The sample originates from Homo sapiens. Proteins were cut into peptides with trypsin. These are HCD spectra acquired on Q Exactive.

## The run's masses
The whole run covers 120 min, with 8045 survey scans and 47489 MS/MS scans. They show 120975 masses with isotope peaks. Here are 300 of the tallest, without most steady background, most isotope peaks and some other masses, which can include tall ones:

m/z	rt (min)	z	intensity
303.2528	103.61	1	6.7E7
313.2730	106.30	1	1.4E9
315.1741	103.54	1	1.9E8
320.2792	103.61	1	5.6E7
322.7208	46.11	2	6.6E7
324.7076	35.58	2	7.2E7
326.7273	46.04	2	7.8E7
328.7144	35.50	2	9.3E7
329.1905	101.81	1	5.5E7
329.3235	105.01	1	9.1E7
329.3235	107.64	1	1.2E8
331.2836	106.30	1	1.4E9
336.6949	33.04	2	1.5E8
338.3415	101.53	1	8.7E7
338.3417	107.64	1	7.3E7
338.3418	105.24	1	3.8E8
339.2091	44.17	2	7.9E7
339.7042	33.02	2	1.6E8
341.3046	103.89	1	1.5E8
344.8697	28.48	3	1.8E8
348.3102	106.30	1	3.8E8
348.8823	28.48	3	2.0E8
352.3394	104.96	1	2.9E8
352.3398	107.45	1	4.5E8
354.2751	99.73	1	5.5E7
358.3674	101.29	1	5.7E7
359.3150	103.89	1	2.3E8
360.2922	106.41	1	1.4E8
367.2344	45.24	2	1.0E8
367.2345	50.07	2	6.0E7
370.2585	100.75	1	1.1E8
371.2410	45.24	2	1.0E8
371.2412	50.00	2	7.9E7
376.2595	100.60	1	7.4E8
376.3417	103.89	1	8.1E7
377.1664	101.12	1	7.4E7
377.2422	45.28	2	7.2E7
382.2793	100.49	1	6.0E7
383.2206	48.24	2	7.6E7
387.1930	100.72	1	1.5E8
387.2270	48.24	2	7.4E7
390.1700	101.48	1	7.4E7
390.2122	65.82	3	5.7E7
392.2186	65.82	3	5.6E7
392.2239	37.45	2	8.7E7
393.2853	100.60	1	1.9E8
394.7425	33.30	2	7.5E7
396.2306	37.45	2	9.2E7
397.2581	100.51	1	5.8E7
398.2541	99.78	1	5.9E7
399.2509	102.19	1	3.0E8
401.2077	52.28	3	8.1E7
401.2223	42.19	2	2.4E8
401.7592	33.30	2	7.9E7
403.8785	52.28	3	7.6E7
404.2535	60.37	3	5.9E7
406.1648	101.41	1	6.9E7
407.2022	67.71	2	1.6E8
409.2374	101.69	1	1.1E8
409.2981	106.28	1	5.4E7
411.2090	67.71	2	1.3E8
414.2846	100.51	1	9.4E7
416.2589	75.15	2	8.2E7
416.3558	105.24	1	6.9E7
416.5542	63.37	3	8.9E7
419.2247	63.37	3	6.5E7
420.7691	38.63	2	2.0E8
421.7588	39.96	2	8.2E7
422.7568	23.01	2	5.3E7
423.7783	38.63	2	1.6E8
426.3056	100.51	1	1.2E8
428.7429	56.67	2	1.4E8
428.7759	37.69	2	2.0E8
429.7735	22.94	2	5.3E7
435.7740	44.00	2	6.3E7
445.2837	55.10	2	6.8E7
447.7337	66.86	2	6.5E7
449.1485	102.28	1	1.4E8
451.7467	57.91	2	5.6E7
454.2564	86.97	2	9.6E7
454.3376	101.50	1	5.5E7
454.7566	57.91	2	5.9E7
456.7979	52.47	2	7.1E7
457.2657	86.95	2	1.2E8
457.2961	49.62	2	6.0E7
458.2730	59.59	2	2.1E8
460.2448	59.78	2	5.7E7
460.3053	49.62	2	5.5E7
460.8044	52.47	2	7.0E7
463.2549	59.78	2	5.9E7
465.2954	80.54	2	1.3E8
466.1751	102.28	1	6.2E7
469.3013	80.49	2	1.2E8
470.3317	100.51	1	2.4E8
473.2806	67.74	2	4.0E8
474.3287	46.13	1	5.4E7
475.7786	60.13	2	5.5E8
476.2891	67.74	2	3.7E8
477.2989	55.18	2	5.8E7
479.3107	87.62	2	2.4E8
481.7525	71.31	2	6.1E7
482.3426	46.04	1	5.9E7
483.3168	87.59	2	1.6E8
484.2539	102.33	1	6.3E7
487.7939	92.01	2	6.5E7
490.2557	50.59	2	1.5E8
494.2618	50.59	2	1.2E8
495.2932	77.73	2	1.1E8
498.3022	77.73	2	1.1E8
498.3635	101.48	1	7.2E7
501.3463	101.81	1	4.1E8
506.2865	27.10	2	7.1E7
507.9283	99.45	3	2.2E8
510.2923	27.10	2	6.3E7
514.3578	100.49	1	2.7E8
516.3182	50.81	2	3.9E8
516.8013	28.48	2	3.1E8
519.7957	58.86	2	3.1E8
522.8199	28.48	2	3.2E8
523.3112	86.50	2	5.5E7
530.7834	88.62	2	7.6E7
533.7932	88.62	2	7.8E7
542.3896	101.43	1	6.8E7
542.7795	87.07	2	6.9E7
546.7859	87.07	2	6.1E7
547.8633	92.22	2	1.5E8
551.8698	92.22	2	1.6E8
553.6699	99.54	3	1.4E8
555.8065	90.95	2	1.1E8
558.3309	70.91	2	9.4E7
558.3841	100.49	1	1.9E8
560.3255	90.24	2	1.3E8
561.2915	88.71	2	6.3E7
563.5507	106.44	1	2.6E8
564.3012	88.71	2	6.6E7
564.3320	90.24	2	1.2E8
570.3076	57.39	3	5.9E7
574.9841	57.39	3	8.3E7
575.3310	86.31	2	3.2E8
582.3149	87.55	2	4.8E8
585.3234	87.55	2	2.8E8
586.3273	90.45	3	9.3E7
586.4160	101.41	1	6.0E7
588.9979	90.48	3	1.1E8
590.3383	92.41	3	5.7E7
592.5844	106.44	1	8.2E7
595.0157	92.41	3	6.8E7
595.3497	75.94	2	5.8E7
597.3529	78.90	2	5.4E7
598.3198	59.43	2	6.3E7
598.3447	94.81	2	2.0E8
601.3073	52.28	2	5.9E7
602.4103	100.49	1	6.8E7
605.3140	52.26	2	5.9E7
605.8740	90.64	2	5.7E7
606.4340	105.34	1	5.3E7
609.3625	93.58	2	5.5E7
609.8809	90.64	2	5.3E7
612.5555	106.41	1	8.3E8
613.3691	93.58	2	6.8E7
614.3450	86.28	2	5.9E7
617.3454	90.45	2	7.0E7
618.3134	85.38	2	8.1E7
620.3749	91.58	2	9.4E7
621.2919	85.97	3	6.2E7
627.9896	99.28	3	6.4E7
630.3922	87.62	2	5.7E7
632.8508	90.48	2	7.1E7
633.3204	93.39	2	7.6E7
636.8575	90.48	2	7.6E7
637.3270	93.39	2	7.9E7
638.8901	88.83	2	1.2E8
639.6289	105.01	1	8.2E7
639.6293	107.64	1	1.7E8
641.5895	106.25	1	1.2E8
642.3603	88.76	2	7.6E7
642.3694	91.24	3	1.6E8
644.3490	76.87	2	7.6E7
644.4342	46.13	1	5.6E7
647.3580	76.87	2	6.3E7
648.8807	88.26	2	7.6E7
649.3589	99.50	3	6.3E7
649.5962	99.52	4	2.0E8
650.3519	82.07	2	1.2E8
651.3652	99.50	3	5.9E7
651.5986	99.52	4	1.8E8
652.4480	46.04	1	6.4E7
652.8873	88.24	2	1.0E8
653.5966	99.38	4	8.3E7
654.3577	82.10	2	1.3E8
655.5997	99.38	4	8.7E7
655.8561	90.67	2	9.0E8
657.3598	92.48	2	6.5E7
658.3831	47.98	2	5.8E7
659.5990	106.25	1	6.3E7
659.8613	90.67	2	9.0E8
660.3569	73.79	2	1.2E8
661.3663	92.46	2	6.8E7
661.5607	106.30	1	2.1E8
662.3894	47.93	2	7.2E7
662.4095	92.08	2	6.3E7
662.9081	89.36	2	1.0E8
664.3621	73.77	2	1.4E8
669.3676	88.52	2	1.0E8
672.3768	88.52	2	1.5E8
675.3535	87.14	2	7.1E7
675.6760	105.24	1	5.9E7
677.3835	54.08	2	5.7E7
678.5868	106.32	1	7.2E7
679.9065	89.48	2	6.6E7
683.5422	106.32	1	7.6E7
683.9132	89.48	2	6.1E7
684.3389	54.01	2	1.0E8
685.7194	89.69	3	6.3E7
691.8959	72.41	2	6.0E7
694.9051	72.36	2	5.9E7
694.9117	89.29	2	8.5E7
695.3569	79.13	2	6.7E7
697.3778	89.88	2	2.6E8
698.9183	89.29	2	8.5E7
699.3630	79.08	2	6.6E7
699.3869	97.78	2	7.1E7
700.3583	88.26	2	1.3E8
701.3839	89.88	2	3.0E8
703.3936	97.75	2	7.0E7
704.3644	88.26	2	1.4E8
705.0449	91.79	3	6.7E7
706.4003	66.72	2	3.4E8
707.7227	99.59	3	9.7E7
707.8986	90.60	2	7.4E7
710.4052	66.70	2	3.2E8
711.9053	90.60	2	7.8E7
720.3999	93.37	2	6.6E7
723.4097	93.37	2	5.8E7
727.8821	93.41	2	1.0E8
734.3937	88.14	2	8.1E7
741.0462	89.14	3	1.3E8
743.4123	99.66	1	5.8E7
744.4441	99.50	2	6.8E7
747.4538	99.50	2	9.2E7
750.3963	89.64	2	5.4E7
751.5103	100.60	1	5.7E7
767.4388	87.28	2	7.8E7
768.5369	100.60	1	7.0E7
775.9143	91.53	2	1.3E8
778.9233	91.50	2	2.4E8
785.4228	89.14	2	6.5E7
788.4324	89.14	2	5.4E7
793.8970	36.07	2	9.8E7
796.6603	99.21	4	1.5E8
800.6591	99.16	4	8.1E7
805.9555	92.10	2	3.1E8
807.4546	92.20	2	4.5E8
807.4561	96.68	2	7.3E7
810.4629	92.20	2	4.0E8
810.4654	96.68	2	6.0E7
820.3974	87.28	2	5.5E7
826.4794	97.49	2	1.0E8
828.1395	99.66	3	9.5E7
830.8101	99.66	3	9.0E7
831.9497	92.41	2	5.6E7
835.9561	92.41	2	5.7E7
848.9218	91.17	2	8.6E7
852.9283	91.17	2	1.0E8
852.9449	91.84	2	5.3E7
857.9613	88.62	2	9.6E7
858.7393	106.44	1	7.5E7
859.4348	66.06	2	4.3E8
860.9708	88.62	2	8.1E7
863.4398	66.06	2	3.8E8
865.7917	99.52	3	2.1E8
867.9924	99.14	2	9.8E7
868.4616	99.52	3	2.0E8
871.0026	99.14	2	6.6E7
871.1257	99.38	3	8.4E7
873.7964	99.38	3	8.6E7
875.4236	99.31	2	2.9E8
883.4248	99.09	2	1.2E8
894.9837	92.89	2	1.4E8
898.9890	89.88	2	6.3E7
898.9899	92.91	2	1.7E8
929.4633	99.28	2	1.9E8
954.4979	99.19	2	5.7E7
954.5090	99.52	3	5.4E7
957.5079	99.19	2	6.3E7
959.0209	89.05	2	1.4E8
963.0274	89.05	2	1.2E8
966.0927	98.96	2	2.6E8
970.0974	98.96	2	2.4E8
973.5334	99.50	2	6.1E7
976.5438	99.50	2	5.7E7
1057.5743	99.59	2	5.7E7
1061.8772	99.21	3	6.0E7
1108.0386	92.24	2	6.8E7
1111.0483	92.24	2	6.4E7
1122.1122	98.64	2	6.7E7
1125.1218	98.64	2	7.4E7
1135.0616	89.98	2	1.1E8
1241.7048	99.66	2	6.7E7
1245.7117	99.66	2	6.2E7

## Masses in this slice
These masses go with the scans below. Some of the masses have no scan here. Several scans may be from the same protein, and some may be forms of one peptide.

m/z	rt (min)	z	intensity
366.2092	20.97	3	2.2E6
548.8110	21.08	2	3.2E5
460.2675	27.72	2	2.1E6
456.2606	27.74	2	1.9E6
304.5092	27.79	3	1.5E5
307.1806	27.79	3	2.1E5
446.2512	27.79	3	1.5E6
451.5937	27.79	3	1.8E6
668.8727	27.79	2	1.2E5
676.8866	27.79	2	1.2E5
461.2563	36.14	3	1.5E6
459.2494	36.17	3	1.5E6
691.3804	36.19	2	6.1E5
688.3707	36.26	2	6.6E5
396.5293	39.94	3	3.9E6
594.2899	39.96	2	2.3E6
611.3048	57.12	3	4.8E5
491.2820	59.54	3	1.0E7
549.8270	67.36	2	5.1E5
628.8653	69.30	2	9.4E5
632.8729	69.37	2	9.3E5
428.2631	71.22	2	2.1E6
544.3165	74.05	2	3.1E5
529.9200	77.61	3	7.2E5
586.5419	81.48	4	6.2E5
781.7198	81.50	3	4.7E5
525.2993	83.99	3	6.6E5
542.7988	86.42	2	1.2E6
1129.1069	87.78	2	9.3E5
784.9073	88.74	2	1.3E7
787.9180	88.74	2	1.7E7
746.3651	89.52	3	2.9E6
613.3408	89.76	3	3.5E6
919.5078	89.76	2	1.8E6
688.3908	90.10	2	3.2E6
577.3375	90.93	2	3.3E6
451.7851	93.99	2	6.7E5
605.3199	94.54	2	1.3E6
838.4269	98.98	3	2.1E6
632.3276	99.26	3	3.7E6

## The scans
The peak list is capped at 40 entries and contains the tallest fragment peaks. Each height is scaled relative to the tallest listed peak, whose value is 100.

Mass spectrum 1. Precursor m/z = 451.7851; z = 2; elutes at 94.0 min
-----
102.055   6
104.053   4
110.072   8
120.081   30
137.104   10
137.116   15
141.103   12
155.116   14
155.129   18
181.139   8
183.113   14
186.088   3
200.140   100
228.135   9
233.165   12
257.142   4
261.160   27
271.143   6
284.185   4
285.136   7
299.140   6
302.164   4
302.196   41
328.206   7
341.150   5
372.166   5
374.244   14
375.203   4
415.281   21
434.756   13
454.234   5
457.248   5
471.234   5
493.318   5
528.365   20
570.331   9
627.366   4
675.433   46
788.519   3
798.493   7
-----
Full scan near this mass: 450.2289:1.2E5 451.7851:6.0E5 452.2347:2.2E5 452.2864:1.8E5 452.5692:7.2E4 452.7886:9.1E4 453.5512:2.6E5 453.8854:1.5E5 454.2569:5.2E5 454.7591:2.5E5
What each peak is: [(155.129, "y1 +K(+8)"), (302.196, "y2 +F"), (415.281, "y3 +L"), (528.365, "y4 +L"), (675.433, "y5 +F"), (788.519, "y6 +I"), (228.135, "b2 +NI"), (375.203, "b3 +F"), (137.116, "y1-H2O"), (284.185, "y2-H2O"), (200.140, "a2"), (233.165, "IF-CO internal"), (261.160, "IF internal"), (374.244, "IFL internal"), (120.081, "immonium F")]
Best match: NIFLLFK(+8)
Posterior probability: 0.99
Competing matches: none
From: Double-stranded RNA-specific adenosine deaminase (ADAR, P55265)

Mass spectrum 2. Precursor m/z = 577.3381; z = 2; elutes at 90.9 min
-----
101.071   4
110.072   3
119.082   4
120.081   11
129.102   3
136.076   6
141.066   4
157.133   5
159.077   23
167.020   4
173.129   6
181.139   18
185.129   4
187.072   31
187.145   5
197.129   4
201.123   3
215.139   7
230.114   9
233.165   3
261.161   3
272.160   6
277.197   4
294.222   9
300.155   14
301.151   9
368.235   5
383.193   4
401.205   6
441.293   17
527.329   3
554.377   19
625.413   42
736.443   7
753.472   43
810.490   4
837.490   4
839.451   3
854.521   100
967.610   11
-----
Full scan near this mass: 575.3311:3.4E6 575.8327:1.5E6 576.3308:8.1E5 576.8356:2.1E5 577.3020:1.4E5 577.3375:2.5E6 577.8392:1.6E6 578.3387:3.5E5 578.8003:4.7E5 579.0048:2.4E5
What each peak is: [(181.139, "y1 +R(+6)"), (294.222, "y2 +L"), (441.293, "y3 +F"), (554.377, "y4 +L"), (625.413, "y5 +A"), (753.472, "y6 +Q"), (854.521, "y7 +T"), (967.610, "y8 +I"), (187.072, "b2 +DA"), (300.155, "b3 +I"), (401.205, "b4 +T"), (277.197, "y2-NH3"), (736.443, "y6-NH3"), (837.490, "y7-NH3"), (383.193, "b4-H2O"), (159.077, "a2"), (272.160, "a3"), (157.133, "AI-CO internal"), (185.129, "AI internal"), (187.145, "IT-CO internal"), (197.129, "IT-H2O internal"), (215.139, "IT internal"), (230.114, "TQ internal"), (233.165, "LF-CO internal"), (261.161, "LF internal"), (301.151, "TQA internal"), (101.071, "immonium Q"), (120.081, "immonium F")]
Best match: DAITQALFLR(+6)
Posterior probability: 0.99
Competing matches: none
From: WD repeat-containing protein 3 (WDR3, Q9UNX4)

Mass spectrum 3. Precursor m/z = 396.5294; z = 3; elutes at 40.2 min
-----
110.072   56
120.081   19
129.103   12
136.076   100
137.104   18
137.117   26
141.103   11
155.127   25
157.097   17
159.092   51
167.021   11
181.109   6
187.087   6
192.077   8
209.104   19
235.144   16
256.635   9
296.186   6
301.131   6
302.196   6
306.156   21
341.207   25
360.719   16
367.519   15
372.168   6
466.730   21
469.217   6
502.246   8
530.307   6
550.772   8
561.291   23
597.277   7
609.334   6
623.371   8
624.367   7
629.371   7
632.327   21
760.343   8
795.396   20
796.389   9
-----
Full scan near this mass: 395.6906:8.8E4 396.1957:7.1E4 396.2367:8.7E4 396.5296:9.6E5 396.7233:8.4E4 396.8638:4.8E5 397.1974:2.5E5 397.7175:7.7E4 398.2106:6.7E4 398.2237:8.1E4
What each peak is: [(155.127, "y1 +K(+8)"), (341.207, "y2 +W"), (561.291, "y4 +GY"), (632.327, "y5 +A"), (795.396, "y6 +Y"), (466.730, "y7++ +H"), (502.246, "y8++ +A"), (550.772, "y9++ +P"), (367.519, "y9+++"), (137.117, "y1-H2O"), (157.097, "a2"), (181.109, "AH-CO internal"), (209.104, "AH internal"), (301.131, "HY internal"), (306.156, "PAH internal"), (372.168, "AHY internal"), (469.217, "PAHY internal"), (597.277, "PAHYAG internal"), (110.072, "immonium H"), (136.076, "immonium Y"), (159.092, "immonium W")]
Best match: SPAHYAGYWK(+8)
Posterior probability: 0.99
Competing matches: none
From: Enoyl-CoA delta isomerase 1, mitochondrial (ECI1, P42126)

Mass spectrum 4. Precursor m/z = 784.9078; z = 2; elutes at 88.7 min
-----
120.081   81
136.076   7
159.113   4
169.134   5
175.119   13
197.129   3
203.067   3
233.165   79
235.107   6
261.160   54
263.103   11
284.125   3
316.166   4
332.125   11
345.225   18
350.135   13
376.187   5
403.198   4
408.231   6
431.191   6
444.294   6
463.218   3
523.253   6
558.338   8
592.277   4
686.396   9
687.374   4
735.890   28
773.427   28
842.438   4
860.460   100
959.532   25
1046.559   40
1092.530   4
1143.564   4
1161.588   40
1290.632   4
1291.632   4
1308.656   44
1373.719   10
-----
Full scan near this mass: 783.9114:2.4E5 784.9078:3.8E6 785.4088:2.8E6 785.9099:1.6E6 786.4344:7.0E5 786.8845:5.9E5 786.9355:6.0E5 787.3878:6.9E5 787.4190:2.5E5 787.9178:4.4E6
What each peak is: [(175.119, "y1 +R"), (345.225, "y3 +GL"), (444.294, "y4 +V"), (558.338, "y5 +N"), (686.396, "y6 +Q"), (773.427, "y7 +S"), (860.460, "y8 +S"), (959.532, "y9 +V"), (1046.559, "y10 +S"), (1161.588, "y11 +D"), (1308.656, "y12 +F"), (261.160, "b2 +FL"), (408.231, "b3 +F"), (523.253, "b4 +D"), (1291.632, "y12-NH3"), (592.277, "b5-H2O"), (233.165, "a2"), (203.067, "DS internal"), (235.107, "FD-CO internal"), (263.103, "FD internal"), (332.125, "FDS-H2O internal"), (350.135, "FDS internal"), (376.187, "LFD internal"), (463.218, "LFDS internal"), (120.081, "immonium F")]
Best match: FLFDSVSSQNVGLR
Posterior probability: 0.99
Competing matches: none
From: Importin-5 (IPO5, O00410)

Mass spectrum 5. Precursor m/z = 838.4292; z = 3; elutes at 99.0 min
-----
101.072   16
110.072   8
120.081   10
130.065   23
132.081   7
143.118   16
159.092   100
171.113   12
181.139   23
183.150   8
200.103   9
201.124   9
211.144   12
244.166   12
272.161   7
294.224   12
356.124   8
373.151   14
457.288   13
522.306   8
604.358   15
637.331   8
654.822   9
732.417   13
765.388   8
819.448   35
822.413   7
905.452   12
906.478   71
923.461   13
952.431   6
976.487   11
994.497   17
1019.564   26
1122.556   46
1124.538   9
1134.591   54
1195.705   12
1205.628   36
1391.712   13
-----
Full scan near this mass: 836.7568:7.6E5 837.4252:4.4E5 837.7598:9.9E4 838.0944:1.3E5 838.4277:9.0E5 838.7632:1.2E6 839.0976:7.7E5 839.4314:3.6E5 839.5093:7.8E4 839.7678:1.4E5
What each peak is: [(181.139, "y1 +R(+6)"), (294.224, "y2 +L"), (457.288, "y3 +Y"), (604.358, "y4 +F"), (732.417, "y5 +Q"), (819.448, "y6 +S"), (906.478, "y7 +S"), (1019.564, "y8 +L"), (1134.591, "y9 +D"), (1205.628, "y10 +A"), (1391.712, "y11 +W"), (171.113, "b2 +AV"), (272.161, "b3 +T"), (522.306, "b5 +LH"), (637.331, "b6 +D"), (765.388, "b7 +Q"), (822.413, "b8 +G"), (923.461, "b9 +T"), (994.497, "b10 +A"), (1122.556, "b11 +Q"), (654.822, "b12++ +W"), (905.452, "b9-H2O"), (976.487, "b10-H2O"), (143.118, "a2"), (244.166, "a3"), (200.103, "AQ internal"), (201.124, "VT internal"), (373.151, "WAD internal"), (101.072, "immonium Q"), (110.072, "immonium H"), (120.081, "immonium F"), (159.092, "immonium W")]
Best match: AVTLHDQGTAQWADLSSQFYLR(+6)
Posterior probability: 0.90
Competing matches: none
From: Ubiquitin-like modifier-activating enzyme 1 (UBA1, P22314)

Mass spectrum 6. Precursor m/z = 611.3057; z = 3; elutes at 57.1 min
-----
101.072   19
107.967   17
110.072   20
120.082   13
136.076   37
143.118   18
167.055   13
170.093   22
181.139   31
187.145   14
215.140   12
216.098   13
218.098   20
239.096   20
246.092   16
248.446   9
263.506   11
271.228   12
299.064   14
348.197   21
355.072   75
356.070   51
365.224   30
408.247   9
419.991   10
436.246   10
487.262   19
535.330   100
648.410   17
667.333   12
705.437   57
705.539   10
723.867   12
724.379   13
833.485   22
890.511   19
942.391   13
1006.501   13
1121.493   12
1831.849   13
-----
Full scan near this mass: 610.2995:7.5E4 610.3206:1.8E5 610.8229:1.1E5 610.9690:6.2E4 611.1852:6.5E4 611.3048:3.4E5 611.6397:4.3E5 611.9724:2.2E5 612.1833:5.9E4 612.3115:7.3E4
What each peak is: [(181.139, "y1 +R(+6)"), (365.224, "y3 +PS"), (535.330, "y5 +GI"), (648.410, "y6 +I"), (705.437, "y7 +G"), (833.485, "y8 +Q"), (890.511, "y9 +G"), (246.092, "b2 +NM"), (942.391, "b8"), (348.197, "y3-NH3"), (408.247, "y8-H2O++"), (218.098, "a2"), (216.098, "SQ internal"), (101.072, "immonium Q"), (110.072, "immonium H")]
Best match: NMMNHSQVGQGIGIPSR(+6)
Posterior probability: 0.99
Competing matches: none
From: CCR4-NOT transcription complex subunit 2 (CNOT2, Q9NZN8)

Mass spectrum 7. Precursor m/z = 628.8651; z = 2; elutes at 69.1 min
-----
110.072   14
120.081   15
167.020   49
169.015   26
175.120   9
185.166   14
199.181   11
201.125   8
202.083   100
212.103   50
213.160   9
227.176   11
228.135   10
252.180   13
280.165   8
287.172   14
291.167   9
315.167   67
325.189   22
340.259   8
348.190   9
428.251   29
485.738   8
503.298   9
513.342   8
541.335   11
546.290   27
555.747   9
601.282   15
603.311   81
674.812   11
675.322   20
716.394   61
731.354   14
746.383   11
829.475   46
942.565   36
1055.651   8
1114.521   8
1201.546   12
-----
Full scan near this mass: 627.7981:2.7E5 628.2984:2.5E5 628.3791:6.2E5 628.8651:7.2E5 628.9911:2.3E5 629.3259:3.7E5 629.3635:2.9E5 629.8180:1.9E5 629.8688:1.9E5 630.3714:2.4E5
What each peak is: [(291.167, "y3 +SGK"), (348.190, "y4 +G"), (546.290, "y6 +PT"), (603.311, "y7 +G"), (716.394, "y8 +L"), (829.475, "y9 +L"), (942.565, "y10 +L"), (1055.651, "y11 +I"), (202.083, "b2 +SN"), (315.167, "b3 +I"), (428.251, "b4 +L"), (541.335, "b5 +L"), (287.172, "a3"), (513.342, "a5"), (199.181, "IL-CO internal"), (227.176, "IL internal"), (228.135, "NI internal"), (340.259, "ILL internal")]
Best match: SNILLLGPTGSGK
Posterior probability: 0.99
Competing matches: none
From: ATP-dependent clpX-like chaperone, mitochondrial (CLPX, O76031)
Probable co-eluting peptide: PNIVLFSGSSHQDLSQR/3 at m/z 628.99, with y1 175.120, b2 212.103, b3 325.189, y4 503.298, y6 746.383, y10 1114.521

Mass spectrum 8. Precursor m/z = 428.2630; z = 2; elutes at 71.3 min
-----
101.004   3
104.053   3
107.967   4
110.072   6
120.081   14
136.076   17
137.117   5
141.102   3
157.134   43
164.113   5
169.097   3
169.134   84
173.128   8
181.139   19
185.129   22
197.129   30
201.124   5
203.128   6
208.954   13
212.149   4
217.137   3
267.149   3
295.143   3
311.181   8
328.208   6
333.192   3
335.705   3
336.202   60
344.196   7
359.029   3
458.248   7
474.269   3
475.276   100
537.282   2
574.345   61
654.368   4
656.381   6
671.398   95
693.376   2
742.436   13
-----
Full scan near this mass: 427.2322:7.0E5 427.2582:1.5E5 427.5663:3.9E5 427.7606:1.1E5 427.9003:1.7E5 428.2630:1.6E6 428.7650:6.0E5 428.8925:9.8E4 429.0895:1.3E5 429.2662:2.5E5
What each peak is: [(181.139, "y1 +R(+6)"), (328.208, "y2 +F"), (475.276, "y3 +F"), (574.345, "y4 +V"), (671.398, "y5 +P"), (336.202, "y5++"), (742.436, "y6 +A"), (185.129, "b2 +IA"), (164.113, "y1-NH3"), (311.181, "y2-NH3"), (458.248, "y3-NH3"), (654.368, "y5-NH3"), (157.134, "a2"), (141.102, "AP-CO internal"), (169.097, "AP internal"), (169.134, "PV-CO internal"), (197.129, "PV internal"), (267.149, "FF-CO internal"), (295.143, "FF internal"), (344.196, "PVF internal"), (120.081, "immonium F")]
Best match: IAPVFFR(+6)
Posterior probability: 0.99
Competing matches: none
From: 3-hydroxyisobutyryl-CoA hydrolase, mitochondrial (HIBCH, Q6NVY1)

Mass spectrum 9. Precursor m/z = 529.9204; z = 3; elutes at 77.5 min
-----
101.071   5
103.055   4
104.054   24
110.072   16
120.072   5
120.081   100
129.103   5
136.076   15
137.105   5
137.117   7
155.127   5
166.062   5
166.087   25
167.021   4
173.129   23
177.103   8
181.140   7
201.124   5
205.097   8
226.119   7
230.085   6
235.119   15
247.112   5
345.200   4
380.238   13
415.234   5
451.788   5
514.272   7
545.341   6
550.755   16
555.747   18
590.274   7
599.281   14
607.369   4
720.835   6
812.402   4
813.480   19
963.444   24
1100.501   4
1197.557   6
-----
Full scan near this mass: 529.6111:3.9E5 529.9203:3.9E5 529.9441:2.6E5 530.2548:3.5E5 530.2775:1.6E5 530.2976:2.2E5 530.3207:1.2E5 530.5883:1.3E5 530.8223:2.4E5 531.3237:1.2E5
What each peak is: [(181.140, "y1 +R(+6)"), (514.272, "y4 +GFE"), (963.444, "y9"), (1100.501, "y10 +H"), (550.755, "y10++"), (1197.557, "y11 +P"), (599.281, "y11++"), (720.835, "y14++ +GSV"), (205.097, "b2 +FG"), (590.274, "y11-H2O++"), (177.103, "a2"), (235.119, "PH internal"), (104.054, "immonium M"), (110.072, "immonium H"), (120.081, "immonium F")]
Best match: FGSVPHGGFGMGFER(+6)
Posterior probability: 0.99
Competing matches: none
From: Asparaginyl-tRNA synthetase (NARS2, Q96I59)

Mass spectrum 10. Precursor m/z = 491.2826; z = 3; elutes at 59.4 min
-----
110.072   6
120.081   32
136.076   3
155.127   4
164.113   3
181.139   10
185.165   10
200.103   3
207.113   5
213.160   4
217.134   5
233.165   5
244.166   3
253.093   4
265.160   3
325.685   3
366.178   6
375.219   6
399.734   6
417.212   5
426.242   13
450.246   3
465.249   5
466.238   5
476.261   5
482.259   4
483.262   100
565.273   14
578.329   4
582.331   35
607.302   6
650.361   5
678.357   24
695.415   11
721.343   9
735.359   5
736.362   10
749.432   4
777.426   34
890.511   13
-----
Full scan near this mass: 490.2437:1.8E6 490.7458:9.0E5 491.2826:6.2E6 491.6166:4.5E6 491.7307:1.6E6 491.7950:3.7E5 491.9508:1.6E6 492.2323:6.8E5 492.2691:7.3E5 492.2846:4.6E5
What each peak is: none made
Best match: no peptide assigned

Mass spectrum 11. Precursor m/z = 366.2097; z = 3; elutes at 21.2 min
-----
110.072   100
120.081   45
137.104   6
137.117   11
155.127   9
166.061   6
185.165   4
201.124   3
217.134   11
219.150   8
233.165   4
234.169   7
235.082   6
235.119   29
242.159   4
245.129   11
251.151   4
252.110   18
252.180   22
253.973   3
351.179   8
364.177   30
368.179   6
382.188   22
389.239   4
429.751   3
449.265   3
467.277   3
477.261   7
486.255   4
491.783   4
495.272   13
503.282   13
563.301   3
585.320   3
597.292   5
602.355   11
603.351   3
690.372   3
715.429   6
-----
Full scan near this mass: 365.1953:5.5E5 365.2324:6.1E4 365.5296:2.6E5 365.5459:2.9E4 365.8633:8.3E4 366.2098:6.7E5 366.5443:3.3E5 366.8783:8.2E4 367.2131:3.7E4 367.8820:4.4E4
What each peak is: [(155.127, "y1 +K(+8)"), (252.180, "y2 +P"), (389.239, "y3 +H"), (503.282, "y4 +N"), (602.355, "y5 +V"), (715.429, "y6 +I"), (235.119, "b2 +HP"), (382.188, "b3 +F"), (495.272, "b4 +I"), (137.117, "y1-H2O"), (234.169, "y2-H2O"), (486.255, "y4-NH3"), (585.320, "y5-NH3"), (364.177, "b3-H2O"), (477.261, "b4-H2O"), (690.372, "b6-H2O"), (467.277, "a4"), (217.134, "PF-CO internal"), (245.129, "PF internal"), (252.110, "NH internal"), (351.179, "VNH internal"), (110.072, "immonium H"), (120.081, "immonium F")]
Best match: HPFIVNHPK(+8)
Posterior probability: 0.99
Competing matches: none
From: Double-stranded RNA-specific adenosine deaminase (ADAR, P55265)

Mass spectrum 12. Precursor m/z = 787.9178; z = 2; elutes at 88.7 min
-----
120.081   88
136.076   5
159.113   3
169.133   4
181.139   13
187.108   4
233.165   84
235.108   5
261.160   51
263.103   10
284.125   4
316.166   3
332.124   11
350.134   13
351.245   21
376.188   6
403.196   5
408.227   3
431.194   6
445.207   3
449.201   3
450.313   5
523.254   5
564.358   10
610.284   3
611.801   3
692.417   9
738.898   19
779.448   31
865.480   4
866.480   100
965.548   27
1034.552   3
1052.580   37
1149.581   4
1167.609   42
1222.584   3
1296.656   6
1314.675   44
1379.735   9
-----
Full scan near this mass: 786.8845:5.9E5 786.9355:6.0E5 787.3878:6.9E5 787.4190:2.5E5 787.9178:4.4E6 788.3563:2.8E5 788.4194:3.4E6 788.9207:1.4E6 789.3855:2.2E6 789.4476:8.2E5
Relative to scan 4, the neutral mass is about 6.02 Da heavier. Shared peaks include that scan's b2, b3 and b4. Moved by the same mass: that scan's y1 to 181.139, y3 to 351.245, y4 to 450.313, y5 to 564.358, y6 to 692.417.
What each peak is: [(181.139, "y1 +R(+6)"), (351.245, "y3 +GL"), (450.313, "y4 +V"), (564.358, "y5 +N"), (692.417, "y6 +Q"), (779.448, "y7 +S"), (866.480, "y8 +S"), (965.548, "y9 +V"), (1052.580, "y10 +S"), (1167.609, "y11 +D"), (1314.675, "y12 +F"), (261.160, "b2 +FL"), (408.227, "b3 +F"), (523.254, "b4 +D"), (610.284, "b5 +S"), (1296.656, "y12-H2O"), (233.165, "a2"), (159.113, "SV-CO internal"), (187.108, "SV internal"), (235.108, "FD-CO internal"), (263.103, "FD internal"), (332.124, "FDS-H2O internal"), (350.134, "FDS internal"), (376.188, "LFD internal"), (449.201, "FDSV internal"), (120.081, "immonium F")]
Best match: FLFDSVSSQNVGLR(+6)
Posterior probability: 0.99
Competing matches: none
From: Importin-5 (IPO5, O00410)

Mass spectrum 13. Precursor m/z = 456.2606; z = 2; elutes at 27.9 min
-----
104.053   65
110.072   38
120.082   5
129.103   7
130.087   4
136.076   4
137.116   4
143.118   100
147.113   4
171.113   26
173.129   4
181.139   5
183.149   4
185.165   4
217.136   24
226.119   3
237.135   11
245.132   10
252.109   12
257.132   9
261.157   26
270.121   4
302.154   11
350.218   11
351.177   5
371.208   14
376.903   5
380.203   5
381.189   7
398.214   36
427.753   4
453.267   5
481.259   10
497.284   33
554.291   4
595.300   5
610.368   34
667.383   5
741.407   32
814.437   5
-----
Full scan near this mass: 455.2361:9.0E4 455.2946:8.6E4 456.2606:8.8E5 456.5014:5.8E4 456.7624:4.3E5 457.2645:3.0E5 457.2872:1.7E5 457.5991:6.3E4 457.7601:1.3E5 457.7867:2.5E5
What each peak is: [(147.113, "y1 +K"), (261.157, "y2 +N"), (398.214, "y3 +H"), (497.284, "y4 +V"), (610.368, "y5 +L"), (741.407, "y6 +M"), (371.208, "y6++"), (427.753, "y7++ +L"), (171.113, "b2 +GL"), (302.154, "b3 +M"), (129.103, "y1-H2O"), (130.087, "y1-NH3"), (380.203, "y3-H2O"), (381.189, "y3-NH3"), (143.118, "a2"), (217.136, "LM-CO internal"), (237.135, "VH internal"), (245.132, "LM internal"), (252.109, "HN internal"), (350.218, "LVH internal"), (351.177, "VHN internal"), (481.259, "MLVH internal"), (104.053, "immonium M"), (110.072, "immonium H")]
Best match: GLMLVHNK
Posterior probability: 0.99
Competing matches: none
From: Glucosamine-6-phosphate deaminase 1 (GNPDA1, P46926)

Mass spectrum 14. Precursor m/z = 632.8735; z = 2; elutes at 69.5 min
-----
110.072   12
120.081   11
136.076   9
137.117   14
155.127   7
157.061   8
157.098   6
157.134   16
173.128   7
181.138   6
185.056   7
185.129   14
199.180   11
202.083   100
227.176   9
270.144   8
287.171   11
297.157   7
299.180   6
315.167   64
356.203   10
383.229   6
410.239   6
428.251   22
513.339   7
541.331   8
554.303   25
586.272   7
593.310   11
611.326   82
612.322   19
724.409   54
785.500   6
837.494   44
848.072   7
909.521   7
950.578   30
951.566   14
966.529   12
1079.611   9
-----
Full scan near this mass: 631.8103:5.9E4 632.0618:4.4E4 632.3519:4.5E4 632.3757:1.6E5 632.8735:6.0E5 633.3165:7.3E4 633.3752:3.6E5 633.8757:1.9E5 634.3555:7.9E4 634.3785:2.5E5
Against scan 7, the neutral mass is about 8.02 Da heavier. Recurring here: that scan's b2, b3, b4 and b5. Shifted by that mass: scan 7's y3 to 299.180, y4 to 356.203, y6 to 554.303, y7 to 611.326, y8 to 724.409.
What each peak is: [(155.127, "y1 +K(+8)"), (299.180, "y3 +SG"), (356.203, "y4 +G"), (554.303, "y6 +PT"), (611.326, "y7 +G"), (724.409, "y8 +L"), (837.494, "y9 +L"), (950.578, "y10 +L"), (202.083, "b2 +SN"), (315.167, "b3 +I"), (428.251, "b4 +L"), (541.331, "b5 +L"), (137.117, "y1-H2O"), (593.310, "y7-H2O"), (185.056, "b2-NH3"), (297.157, "b3-H2O"), (410.239, "b4-H2O"), (287.171, "a3"), (513.339, "a5"), (199.180, "IL-CO internal"), (227.176, "IL internal")]
Best match: SNILLLGPTGSGK(+8)
Posterior probability: 0.99
Competing matches: none
From: ATP-dependent clpX-like chaperone, mitochondrial (CLPX, O76031)

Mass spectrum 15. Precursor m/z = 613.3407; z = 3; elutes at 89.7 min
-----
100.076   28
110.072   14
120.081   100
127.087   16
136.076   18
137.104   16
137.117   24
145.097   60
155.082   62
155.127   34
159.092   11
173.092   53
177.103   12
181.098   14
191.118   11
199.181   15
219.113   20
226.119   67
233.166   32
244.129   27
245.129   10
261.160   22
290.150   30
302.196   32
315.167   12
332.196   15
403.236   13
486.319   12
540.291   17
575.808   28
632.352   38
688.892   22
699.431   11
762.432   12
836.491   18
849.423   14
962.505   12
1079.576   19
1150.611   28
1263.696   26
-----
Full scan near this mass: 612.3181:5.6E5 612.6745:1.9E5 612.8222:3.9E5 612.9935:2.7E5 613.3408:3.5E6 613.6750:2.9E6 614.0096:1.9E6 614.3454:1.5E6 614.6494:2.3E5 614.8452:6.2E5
What each peak is: [(155.127, "y1 +K(+8)"), (302.196, "y2 +F"), (486.319, "y4 +AL"), (699.431, "y6 +NV"), (836.491, "y7 +H"), (1079.576, "y9 +NE"), (540.291, "y9++"), (1150.611, "y10 +A"), (575.808, "y10++"), (1263.696, "y11 +L"), (632.352, "y11++"), (688.892, "y12++ +I"), (762.432, "y13++ +F"), (173.092, "b2 +AT"), (244.129, "b3 +A"), (315.167, "b4 +A"), (137.117, "y1-H2O"), (155.082, "b2-H2O"), (226.119, "b3-H2O"), (145.097, "a2"), (191.118, "AF-CO internal"), (219.113, "AF internal"), (233.166, "FI-CO internal"), (261.160, "FI internal"), (290.150, "AAF internal"), (332.196, "AFI internal"), (403.236, "AAFI internal"), (110.072, "immonium H"), (120.081, "immonium F")]
Best match: ATAAFILANEHNVALFK(+8)
Posterior probability: 0.99
Competing matches: none
From: Importin-5 (IPO5, O00410)

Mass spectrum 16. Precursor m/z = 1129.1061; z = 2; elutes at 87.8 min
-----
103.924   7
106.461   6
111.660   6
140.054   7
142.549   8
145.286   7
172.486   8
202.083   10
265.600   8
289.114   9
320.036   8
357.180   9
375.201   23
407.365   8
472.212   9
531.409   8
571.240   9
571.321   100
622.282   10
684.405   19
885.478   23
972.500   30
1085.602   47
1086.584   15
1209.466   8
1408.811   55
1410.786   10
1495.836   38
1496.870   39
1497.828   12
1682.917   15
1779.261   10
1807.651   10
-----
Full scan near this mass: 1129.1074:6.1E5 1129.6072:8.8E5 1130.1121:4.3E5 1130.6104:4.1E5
What each peak is: [(375.201, "y3 +NNK"), (571.321, "y5 +PV"), (684.405, "y6 +L"), (885.478, "y8 +SN"), (972.500, "y9 +S"), (1085.602, "y10 +L"), (1408.811, "y13 +PLI"), (1495.836, "y14 +S"), (472.212, "b5-NH3"), (202.083, "SN internal"), (289.114, "SNS internal")]
Best match: LSNSSSSVSPLILSSNLPVNNK
Posterior probability: 0.90
Competing matches: none
From: Ashwin (C2orf49, Q9BVC5)

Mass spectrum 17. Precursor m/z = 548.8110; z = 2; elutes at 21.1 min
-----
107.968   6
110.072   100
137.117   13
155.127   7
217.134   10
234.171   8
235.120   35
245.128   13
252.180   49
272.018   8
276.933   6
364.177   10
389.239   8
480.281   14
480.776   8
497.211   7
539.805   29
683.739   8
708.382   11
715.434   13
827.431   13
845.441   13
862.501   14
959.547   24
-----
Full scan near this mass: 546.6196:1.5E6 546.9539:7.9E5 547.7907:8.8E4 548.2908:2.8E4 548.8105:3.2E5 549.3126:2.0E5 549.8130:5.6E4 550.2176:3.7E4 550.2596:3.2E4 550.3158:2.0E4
Same neutral mass as scan 11, at another charge and at about the same time. Shared peaks include scan 11's b2, y1, y2, y3 and y6.
What each peak is: [(155.127, "y1 +K(+8)"), (252.180, "y2 +P"), (389.239, "y3 +H"), (715.434, "y6 +IVN"), (862.501, "y7 +F"), (959.547, "y8 +P"), (480.281, "y8++"), (235.120, "b2 +HP"), (708.382, "b6"), (845.441, "b7 +H"), (137.117, "y1-H2O"), (234.171, "y2-H2O"), (364.177, "b3-H2O"), (827.431, "b7-H2O"), (539.805, "precursor-H2O++"), (217.134, "PF-CO internal"), (245.128, "PF internal"), (110.072, "immonium H")]
Best match: HPFIVNHPK(+8)
Posterior probability: 0.99
Competing matches: none
From: Double-stranded RNA-specific adenosine deaminase (ADAR, P55265)

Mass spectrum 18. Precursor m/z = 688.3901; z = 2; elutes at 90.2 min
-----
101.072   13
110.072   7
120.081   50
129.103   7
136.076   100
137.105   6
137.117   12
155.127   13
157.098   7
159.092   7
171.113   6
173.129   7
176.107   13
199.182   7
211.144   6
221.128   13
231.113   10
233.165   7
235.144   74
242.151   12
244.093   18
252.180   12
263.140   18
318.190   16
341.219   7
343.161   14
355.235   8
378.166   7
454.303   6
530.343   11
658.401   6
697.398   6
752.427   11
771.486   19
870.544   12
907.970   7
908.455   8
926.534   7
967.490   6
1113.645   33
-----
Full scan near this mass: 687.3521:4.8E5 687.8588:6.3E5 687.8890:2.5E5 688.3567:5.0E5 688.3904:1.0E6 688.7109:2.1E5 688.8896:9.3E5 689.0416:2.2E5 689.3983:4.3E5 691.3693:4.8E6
What each peak is: [(155.127, "y1 +K(+8)"), (318.190, "y2 +Y"), (530.343, "y4 +LV"), (658.401, "y5 +Q"), (771.486, "y6 +L"), (1113.645, "y9 +DQV"), (263.140, "b2 +YV"), (378.166, "b3 +D"), (137.117, "y1-H2O"), (235.144, "a2"), (242.151, "LQ internal"), (244.093, "DQ internal"), (341.219, "QVL internal"), (343.161, "VDQ internal"), (355.235, "LQL internal"), (454.303, "VLQL internal"), (101.072, "immonium Q"), (136.076, "immonium Y")]
Best match: YVDQVLQLVYK(+8)
Posterior probability: 0.99
Competing matches: none
From: Cation-independent mannose-6-phosphate receptor (IGF2R, P11717)

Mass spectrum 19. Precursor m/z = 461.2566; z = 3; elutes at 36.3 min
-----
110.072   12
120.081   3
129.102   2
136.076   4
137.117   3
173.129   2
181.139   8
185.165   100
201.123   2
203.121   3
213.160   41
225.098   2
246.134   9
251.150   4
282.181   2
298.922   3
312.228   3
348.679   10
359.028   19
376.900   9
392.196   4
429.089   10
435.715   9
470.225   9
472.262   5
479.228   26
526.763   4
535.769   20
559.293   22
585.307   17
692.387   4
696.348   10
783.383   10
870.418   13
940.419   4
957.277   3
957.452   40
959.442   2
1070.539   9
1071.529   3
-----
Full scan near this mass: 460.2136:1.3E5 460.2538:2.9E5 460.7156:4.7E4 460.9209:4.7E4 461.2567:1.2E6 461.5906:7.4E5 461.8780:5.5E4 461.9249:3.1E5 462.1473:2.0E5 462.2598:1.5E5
What each peak is: [(181.139, "y1 +R(+6)"), (472.262, "y3 +YQ"), (559.293, "y4 +S"), (696.348, "y5 +H"), (348.679, "y5++"), (783.383, "y6 +S"), (392.196, "y6++"), (870.418, "y7 +S"), (435.715, "y7++"), (957.452, "y8 +S"), (479.228, "y8++"), (1070.539, "y9 +L"), (535.769, "y9++"), (585.307, "y10++ +V"), (213.160, "b2 +VI"), (312.228, "b3 +V"), (940.419, "y8-NH3"), (470.225, "y8-H2O++"), (526.763, "y9-H2O++"), (185.165, "a2"), (173.129, "LS-CO internal"), (201.123, "LS internal"), (225.098, "SH internal"), (110.072, "immonium H"), (136.076, "immonium Y")]
Best match: VIVLSSSHSYQR(+6)
Posterior probability: 0.99
Competing matches: none
From: Proteasome assembly chaperone 2 (PSMG2, Q969U7)

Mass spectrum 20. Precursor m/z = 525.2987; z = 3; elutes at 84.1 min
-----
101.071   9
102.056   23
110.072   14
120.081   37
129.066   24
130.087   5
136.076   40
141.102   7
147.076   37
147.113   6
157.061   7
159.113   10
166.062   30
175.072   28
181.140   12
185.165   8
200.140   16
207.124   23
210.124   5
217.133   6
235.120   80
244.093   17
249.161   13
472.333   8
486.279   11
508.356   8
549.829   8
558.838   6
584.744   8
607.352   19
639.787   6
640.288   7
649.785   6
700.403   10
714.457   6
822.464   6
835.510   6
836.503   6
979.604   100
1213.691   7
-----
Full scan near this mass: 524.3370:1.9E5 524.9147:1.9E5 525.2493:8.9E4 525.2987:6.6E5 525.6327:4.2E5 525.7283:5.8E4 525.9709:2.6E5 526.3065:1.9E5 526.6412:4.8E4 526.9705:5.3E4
What each peak is: [(181.140, "y1 +R(+6)"), (508.356, "y4 +TLL"), (979.604, "y8"), (558.838, "y9++ +H"), (1213.691, "y10 +P"), (607.352, "y10++"), (700.403, "y12++ +SV"), (175.072, "b2 +SS"), (549.829, "y9-H2O++"), (157.061, "b2-H2O"), (244.093, "b3-H2O"), (147.076, "a2"), (207.124, "PH-CO internal"), (235.120, "PH internal"), (101.071, "immonium Q"), (110.072, "immonium H"), (120.081, "immonium F")]
Best match: SSSVPHPFQVTLLR(+6)
Posterior probability: 0.90
Competing matches: none
From: Rho guanine nucleotide exchange factor 16 (ARHGEF16, Q5VV41)

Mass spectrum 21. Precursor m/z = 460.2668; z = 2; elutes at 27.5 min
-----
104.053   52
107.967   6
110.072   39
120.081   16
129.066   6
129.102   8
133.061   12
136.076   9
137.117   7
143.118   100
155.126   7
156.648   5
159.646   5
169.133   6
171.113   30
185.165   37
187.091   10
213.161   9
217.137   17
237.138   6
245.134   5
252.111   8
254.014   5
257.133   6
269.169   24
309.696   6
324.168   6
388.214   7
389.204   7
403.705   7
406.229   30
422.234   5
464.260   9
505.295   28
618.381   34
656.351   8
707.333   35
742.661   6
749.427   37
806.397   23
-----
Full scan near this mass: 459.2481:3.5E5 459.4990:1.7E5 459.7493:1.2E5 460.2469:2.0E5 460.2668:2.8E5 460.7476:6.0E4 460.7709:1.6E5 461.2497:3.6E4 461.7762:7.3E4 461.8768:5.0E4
Compared with scan 13, the neutral mass is about 8.01 Da heavier. Shared peaks include scan 13's b2. Moved by the same mass: scan 13's y1 to 155.126, y2 to 269.169, y3 to 406.229, y4 to 505.295, y5 to 618.381.
What each peak is: [(155.126, "y1 +K(+8)"), (269.169, "y2 +N"), (406.229, "y3 +H"), (505.295, "y4 +V"), (618.381, "y5 +L"), (309.696, "y5++"), (749.427, "y6 +M"), (171.113, "b2 +GL"), (137.117, "y1-H2O"), (389.204, "y3-NH3"), (143.118, "a2"), (185.165, "LV-CO internal"), (213.161, "LV internal"), (217.137, "LM-CO internal"), (245.134, "LM internal"), (252.111, "HN internal"), (464.260, "LVHN internal"), (104.053, "immonium M"), (110.072, "immonium H")]
Best match: GLMLVHNK(+8)
Posterior probability: 0.99
Competing matches: none
From: Glucosamine-6-phosphate deaminase 1 (GNPDA1, P46926)

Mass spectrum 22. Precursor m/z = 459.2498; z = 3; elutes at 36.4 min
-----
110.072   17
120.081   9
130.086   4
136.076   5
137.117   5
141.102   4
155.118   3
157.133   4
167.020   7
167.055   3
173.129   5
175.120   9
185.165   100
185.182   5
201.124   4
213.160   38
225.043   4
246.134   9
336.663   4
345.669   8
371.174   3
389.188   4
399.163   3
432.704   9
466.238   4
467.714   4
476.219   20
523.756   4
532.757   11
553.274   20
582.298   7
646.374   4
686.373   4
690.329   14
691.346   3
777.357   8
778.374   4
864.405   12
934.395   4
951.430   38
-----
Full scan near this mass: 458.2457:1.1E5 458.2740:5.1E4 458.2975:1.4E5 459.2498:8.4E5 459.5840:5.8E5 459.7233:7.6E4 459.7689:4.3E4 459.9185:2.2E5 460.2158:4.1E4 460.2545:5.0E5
Against scan 19, the neutral mass is about 6.02 Da lighter. Recurring here: that scan's b2. Shifted by that mass, divided by the ion's charge: that scan's y1 to 175.120, y3 to 466.238, y4 to 553.274, y5 to 690.329, y5++ to 345.669.
What each peak is: [(175.120, "y1 +R"), (466.238, "y3 +YQ"), (553.274, "y4 +S"), (690.329, "y5 +H"), (345.669, "y5++"), (777.357, "y6 +S"), (389.188, "y6++"), (864.405, "y7 +S"), (432.704, "y7++"), (951.430, "y8 +S"), (476.219, "y8++"), (532.757, "y9++ +L"), (582.298, "y10++ +V"), (213.160, "b2 +VI"), (336.663, "y5-H2O++"), (934.395, "y8-NH3"), (523.756, "y9-H2O++"), (185.165, "a2"), (173.129, "LS-CO internal"), (201.124, "LS internal"), (399.163, "SSSH internal"), (110.072, "immonium H"), (136.076, "immonium Y")]
Best match: VIVLSSSHSYQR
Posterior probability: 0.99
Competing matches: none
From: Proteasome assembly chaperone 2 (PSMG2, Q969U7)

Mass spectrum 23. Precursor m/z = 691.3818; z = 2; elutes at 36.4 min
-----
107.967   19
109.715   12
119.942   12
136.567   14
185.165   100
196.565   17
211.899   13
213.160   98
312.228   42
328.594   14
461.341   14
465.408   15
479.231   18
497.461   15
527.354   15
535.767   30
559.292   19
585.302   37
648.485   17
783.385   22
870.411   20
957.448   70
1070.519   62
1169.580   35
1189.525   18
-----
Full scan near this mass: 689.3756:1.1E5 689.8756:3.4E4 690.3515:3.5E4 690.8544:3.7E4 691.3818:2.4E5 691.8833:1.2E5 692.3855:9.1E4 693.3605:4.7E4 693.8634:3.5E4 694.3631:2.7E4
Same neutral mass as scan 19, in a different charge state and at about the same time. Recurring here: scan 19's y4, y6, y7, y8, y8++, y9, y9++ and y10++.
What each peak is: [(559.292, "y4"), (783.385, "y6 +SH"), (870.411, "y7 +S"), (957.448, "y8 +S"), (479.231, "y8++"), (1070.519, "y9 +L"), (535.767, "y9++"), (1169.580, "y10 +V"), (585.302, "y10++"), (213.160, "b2 +VI"), (312.228, "b3 +V"), (185.165, "a2")]
Best match: VIVLSSSHSYQR(+6)
Posterior probability: 0.99
Competing matches: none
From: Proteasome assembly chaperone 2 (PSMG2, Q969U7)

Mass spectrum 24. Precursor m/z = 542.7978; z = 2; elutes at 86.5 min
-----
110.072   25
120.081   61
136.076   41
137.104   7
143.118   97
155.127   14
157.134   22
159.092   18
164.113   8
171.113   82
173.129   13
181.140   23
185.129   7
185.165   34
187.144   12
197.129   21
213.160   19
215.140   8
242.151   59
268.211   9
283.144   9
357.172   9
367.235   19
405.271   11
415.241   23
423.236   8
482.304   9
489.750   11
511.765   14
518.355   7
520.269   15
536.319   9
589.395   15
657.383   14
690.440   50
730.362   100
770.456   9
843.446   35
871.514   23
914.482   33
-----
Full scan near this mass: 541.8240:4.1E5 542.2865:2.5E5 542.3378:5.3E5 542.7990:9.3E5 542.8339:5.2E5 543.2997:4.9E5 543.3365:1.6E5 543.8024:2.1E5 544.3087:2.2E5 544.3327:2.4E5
What each peak is: [(181.140, "y1 +R(+6)"), (415.241, "y3 +AY"), (730.362, "y5 +WE"), (843.446, "y6 +L"), (914.482, "y7 +A"), (171.113, "b2 +GL"), (242.151, "b3 +A"), (164.113, "y1-NH3"), (357.172, "y5-NH3++"), (143.118, "a2"), (157.134, "LA-CO internal"), (185.129, "LA internal"), (136.076, "immonium Y"), (159.092, "immonium W")]
Best match: GLALWEAYR(+6)
Posterior probability: 0.99
Competing matches: none
From: Spliceosome associated factor 3, U4/U6 recycling protein (SART3, Q15020)

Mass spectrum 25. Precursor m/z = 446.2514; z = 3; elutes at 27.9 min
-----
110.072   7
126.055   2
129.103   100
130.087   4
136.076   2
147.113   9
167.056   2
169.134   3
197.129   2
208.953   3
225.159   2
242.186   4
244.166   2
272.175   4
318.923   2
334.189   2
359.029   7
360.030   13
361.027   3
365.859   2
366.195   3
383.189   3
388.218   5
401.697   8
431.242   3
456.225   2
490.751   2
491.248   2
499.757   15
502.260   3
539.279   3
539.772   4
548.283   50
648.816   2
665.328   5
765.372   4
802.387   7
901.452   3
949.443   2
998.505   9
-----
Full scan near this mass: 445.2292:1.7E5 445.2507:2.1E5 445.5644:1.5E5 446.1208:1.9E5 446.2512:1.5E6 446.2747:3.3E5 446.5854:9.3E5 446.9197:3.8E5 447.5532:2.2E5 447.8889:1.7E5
What each peak is: [(147.113, "y1 +K"), (388.218, "y4 +GPS"), (502.260, "y5 +N"), (665.328, "y6 +Y"), (802.387, "y7 +H"), (401.697, "y7++"), (901.452, "y8 +V"), (998.505, "y9 +P"), (499.757, "y9++"), (548.283, "y10++ +P"), (365.859, "y10+++"), (242.186, "b2 +LK"), (129.103, "y1-H2O"), (130.087, "y1-NH3"), (490.751, "y9-H2O++"), (491.248, "y9-NH3++"), (539.279, "y10-H2O++"), (539.772, "y10-NH3++"), (225.159, "b2-NH3"), (169.134, "PV-CO internal"), (197.129, "PV internal"), (334.189, "PVH internal"), (431.242, "PPVH internal"), (110.072, "immonium H"), (136.076, "immonium Y"), (366.195, "y10+++ isotope")]
Best match: LKPPVHYNGPSK
Posterior probability: 0.99
Competing matches: none
From: Double-stranded RNA-specific adenosine deaminase (ADAR, P55265)

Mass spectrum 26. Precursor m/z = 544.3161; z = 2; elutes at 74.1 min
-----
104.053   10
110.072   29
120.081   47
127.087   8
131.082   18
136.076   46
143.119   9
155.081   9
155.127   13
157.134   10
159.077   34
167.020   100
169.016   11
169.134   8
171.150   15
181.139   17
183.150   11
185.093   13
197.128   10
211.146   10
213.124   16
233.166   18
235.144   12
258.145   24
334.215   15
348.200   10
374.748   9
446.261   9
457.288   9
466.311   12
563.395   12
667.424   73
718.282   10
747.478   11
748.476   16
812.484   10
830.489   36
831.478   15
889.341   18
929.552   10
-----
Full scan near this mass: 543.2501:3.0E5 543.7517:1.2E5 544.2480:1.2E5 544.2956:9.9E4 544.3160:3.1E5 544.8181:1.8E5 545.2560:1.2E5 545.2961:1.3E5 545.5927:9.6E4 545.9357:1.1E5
What each peak is: [(181.139, "y1 +R(+6)"), (457.288, "y3 +LY"), (667.424, "y5 +PL"), (334.215, "y5++"), (830.489, "y6 +Y"), (929.552, "y7 +V"), (159.077, "b2 +SA"), (258.145, "b3 +V"), (131.082, "a2"), (136.076, "immonium Y")]
Best match: SAVYPLLYR(+6)
Posterior probability: 0.99
Competing matches: none
From: Nuclear receptor corepressor 2 (NCOR2, Q9Y618)

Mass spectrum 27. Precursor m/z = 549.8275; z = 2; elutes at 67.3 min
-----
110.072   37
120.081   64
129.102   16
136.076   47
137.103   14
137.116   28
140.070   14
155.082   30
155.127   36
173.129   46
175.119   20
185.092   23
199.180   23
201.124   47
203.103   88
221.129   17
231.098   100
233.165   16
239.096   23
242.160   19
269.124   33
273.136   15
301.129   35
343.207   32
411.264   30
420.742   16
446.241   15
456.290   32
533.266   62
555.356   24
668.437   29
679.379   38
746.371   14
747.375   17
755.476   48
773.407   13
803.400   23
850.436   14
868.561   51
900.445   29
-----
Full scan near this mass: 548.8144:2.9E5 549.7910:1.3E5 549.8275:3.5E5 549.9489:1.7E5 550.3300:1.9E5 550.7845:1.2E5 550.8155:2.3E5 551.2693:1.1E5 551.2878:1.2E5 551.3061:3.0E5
What each peak is: [(155.127, "y1 +K(+8)"), (242.160, "y2 +S"), (343.207, "y3 +T"), (456.290, "y4 +L"), (555.356, "y5 +V"), (668.437, "y6 +L"), (755.476, "y7 +S"), (868.561, "y8 +I"), (231.098, "b2 +TE"), (137.116, "y1-H2O"), (203.103, "a2")]
Best match: TEISLVLTSK(+8)
Posterior probability: 0.99
Competing matches: none
From: Ras GTPase-activating-like protein IQGAP2 (IQGAP2, Q13576)

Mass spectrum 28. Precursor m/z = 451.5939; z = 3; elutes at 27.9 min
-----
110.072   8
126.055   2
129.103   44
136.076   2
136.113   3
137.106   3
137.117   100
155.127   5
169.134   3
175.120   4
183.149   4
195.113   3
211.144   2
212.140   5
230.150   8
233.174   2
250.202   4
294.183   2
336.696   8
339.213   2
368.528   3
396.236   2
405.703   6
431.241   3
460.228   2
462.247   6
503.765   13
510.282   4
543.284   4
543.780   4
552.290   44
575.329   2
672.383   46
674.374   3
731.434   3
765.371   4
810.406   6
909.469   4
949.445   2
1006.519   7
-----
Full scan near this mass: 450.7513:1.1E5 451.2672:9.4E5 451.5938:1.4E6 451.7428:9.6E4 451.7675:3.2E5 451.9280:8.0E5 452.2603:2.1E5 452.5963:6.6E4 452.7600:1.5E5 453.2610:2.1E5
What each peak is: [(155.127, "y1 +K(+8)"), (339.213, "y3 +PS"), (396.236, "y4 +G"), (510.282, "y5 +N"), (810.406, "y7 +HY"), (405.703, "y7++"), (909.469, "y8 +V"), (1006.519, "y9 +P"), (503.765, "y9++"), (552.290, "y10++ +P"), (368.528, "y10+++"), (250.202, "b2 +LK(+8)"), (137.117, "y1-H2O"), (543.284, "y10-H2O++"), (543.780, "y10-NH3++"), (233.174, "b2-NH3"), (294.183, "PPV internal"), (431.241, "PPVH internal"), (110.072, "immonium H"), (136.076, "immonium Y")]
Best match: LK(+8)PPVHYNGPSK(+8)
Posterior probability: 0.99
Competing matches: none
From: Double-stranded RNA-specific adenosine deaminase (ADAR, P55265)

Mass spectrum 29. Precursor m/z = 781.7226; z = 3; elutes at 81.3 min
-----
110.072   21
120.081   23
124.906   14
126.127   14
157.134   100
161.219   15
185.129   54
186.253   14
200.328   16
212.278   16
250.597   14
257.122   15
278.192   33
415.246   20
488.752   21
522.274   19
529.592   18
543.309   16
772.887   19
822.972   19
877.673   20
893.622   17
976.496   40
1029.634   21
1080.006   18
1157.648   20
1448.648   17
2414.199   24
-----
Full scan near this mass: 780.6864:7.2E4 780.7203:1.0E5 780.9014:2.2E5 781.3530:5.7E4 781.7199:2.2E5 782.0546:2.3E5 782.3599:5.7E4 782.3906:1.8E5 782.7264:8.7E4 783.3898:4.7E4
What each peak is: [(278.192, "y2 +PR(+6)"), (415.246, "y3 +H"), (543.309, "y4 +Q"), (976.496, "y8"), (488.752, "y8++"), (1080.006, "y18++"), (185.129, "b2 +AI"), (157.134, "a2"), (257.122, "QQ internal"), (110.072, "immonium H"), (120.081, "immonium F")]
Best match: AIEEGVNHMWTVSAFQQHPR(+6)
Posterior probability: 0.85
Competing matches: none of these (0.15)
From: Glucosamine-6-phosphate deaminase 1 (GNPDA1, P46926) (or a close relative)

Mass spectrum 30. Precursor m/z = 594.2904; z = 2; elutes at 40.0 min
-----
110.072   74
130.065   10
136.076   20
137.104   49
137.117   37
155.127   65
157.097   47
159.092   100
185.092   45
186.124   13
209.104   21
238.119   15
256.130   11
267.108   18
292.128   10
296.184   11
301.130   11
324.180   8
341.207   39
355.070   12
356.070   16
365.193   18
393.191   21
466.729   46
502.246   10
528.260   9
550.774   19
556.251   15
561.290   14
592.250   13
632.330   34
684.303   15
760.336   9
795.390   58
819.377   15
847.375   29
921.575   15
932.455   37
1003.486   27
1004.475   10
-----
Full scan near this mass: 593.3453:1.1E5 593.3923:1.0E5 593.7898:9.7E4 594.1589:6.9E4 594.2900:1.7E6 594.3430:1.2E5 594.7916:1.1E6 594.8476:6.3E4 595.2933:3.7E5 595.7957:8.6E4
Same neutral mass as scan 3, at another charge and at about the same time. Recurring here: that scan's y1, y2, y4, y5, y6, y7++, y8++ and y9++.
What each peak is: [(155.127, "y1 +K(+8)"), (341.207, "y2 +W"), (561.290, "y4 +GY"), (632.330, "y5 +A"), (795.390, "y6 +Y"), (932.455, "y7 +H"), (466.729, "y7++"), (1003.486, "y8 +A"), (502.246, "y8++"), (550.774, "y9++ +P"), (185.092, "b2 +SP"), (256.130, "b3 +A"), (393.191, "b4 +H"), (556.251, "b5 +Y"), (684.303, "b7 +AG"), (847.375, "b8 +Y"), (137.117, "y1-H2O"), (324.180, "y2-NH3"), (238.119, "b3-H2O"), (157.097, "a2"), (365.193, "a4"), (528.260, "a5"), (819.377, "a8"), (209.104, "AH internal"), (292.128, "YAG internal"), (301.130, "HY internal"), (110.072, "immonium H"), (136.076, "immonium Y"), (159.092, "immonium W")]
Best match: SPAHYAGYWK(+8)
Posterior probability: 0.99
Competing matches: none
From: Enoyl-CoA delta isomerase 1, mitochondrial (ECI1, P42126)

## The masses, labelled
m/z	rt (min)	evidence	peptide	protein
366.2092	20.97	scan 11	HPFIVNHPK(+8)	ADAR
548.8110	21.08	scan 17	HPFIVNHPK(+8)	ADAR
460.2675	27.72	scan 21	GLMLVHNK(+8)	GNPDA1
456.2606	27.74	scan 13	GLMLVHNK	GNPDA1
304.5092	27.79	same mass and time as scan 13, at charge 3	GLMLVHNK	GNPDA1
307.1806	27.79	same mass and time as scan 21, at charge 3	GLMLVHNK(+8)	GNPDA1
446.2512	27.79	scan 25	LKPPVHYNGPSK	ADAR
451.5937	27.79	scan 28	LK(+8)PPVHYNGPSK(+8)	ADAR
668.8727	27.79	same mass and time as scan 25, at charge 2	LKPPVHYNGPSK	ADAR
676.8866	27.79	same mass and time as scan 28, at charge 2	LK(+8)PPVHYNGPSK(+8)	ADAR
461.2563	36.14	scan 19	VIVLSSSHSYQR(+6)	PSMG2
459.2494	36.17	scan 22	VIVLSSSHSYQR	PSMG2
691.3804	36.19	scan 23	VIVLSSSHSYQR(+6)	PSMG2
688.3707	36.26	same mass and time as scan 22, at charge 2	VIVLSSSHSYQR	PSMG2
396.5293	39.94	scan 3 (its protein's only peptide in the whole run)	SPAHYAGYWK(+8)	ECI1 (rests on one peptide)
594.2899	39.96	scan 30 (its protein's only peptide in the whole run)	SPAHYAGYWK(+8)	ECI1 (rests on one peptide)
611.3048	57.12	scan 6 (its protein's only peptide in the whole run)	NMMNHSQVGQGIGIPSR(+6)	CNOT2 (rests on one peptide)
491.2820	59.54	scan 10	unknown	-
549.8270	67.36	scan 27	TEISLVLTSK(+8)	IQGAP2
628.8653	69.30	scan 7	SNILLLGPTGSGK	CLPX
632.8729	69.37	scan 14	SNILLLGPTGSGK(+8)	CLPX
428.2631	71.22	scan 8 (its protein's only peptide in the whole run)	IAPVFFR(+6)	HIBCH (rests on one peptide)
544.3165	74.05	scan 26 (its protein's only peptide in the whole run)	SAVYPLLYR(+6)	NCOR2 (rests on one peptide)
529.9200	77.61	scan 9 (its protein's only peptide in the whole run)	FGSVPHGGFGMGFER(+6)	NARS2 (rests on one peptide)
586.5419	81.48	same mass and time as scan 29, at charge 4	AIEEGVNHMWTVSAFQQHPR(+6)	GNPDA1 (or a close relative)
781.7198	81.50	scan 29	AIEEGVNHMWTVSAFQQHPR(+6)	GNPDA1 (or a close relative)
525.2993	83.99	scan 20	SSSVPHPFQVTLLR(+6)	ARHGEF16
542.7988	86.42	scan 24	GLALWEAYR(+6)	SART3
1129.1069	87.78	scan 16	LSNSSSSVSPLILSSNLPVNNK	C2orf49
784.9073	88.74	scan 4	FLFDSVSSQNVGLR	IPO5
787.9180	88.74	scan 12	FLFDSVSSQNVGLR(+6)	IPO5
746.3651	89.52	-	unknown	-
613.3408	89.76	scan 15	ATAAFILANEHNVALFK(+8)	IPO5
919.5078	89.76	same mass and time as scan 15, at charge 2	ATAAFILANEHNVALFK(+8)	IPO5
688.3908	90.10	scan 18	YVDQVLQLVYK(+8)	IGF2R
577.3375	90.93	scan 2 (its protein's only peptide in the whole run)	DAITQALFLR(+6)	WDR3 (rests on one peptide)
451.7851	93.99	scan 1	NIFLLFK(+8)	ADAR
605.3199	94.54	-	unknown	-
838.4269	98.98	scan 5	AVTLHDQGTAQWADLSSQFYLR(+6)	UBA1
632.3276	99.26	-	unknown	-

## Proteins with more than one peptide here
- Scans 1, 11, 17, 25 and 28: 3 peptides of Double-stranded RNA-specific adenosine deaminase (ADAR, P55265). These scans cover residues 432-443, 1097-1105 and 1160-1166 of its 1226 residues.
- Scans 4, 12 and 15: 2 peptides of Importin-5 (IPO5, O00410). These scans cover residues 135-148 and 196-212 of its 1097 residues.
- Scans 13, 21 and 29: 2 peptides of Glucosamine-6-phosphate deaminase 1 (GNPDA1, P46926). These scans cover residues 215-234 and 257-264 of its 289 residues. 1 of the peptides could also come from a close relative.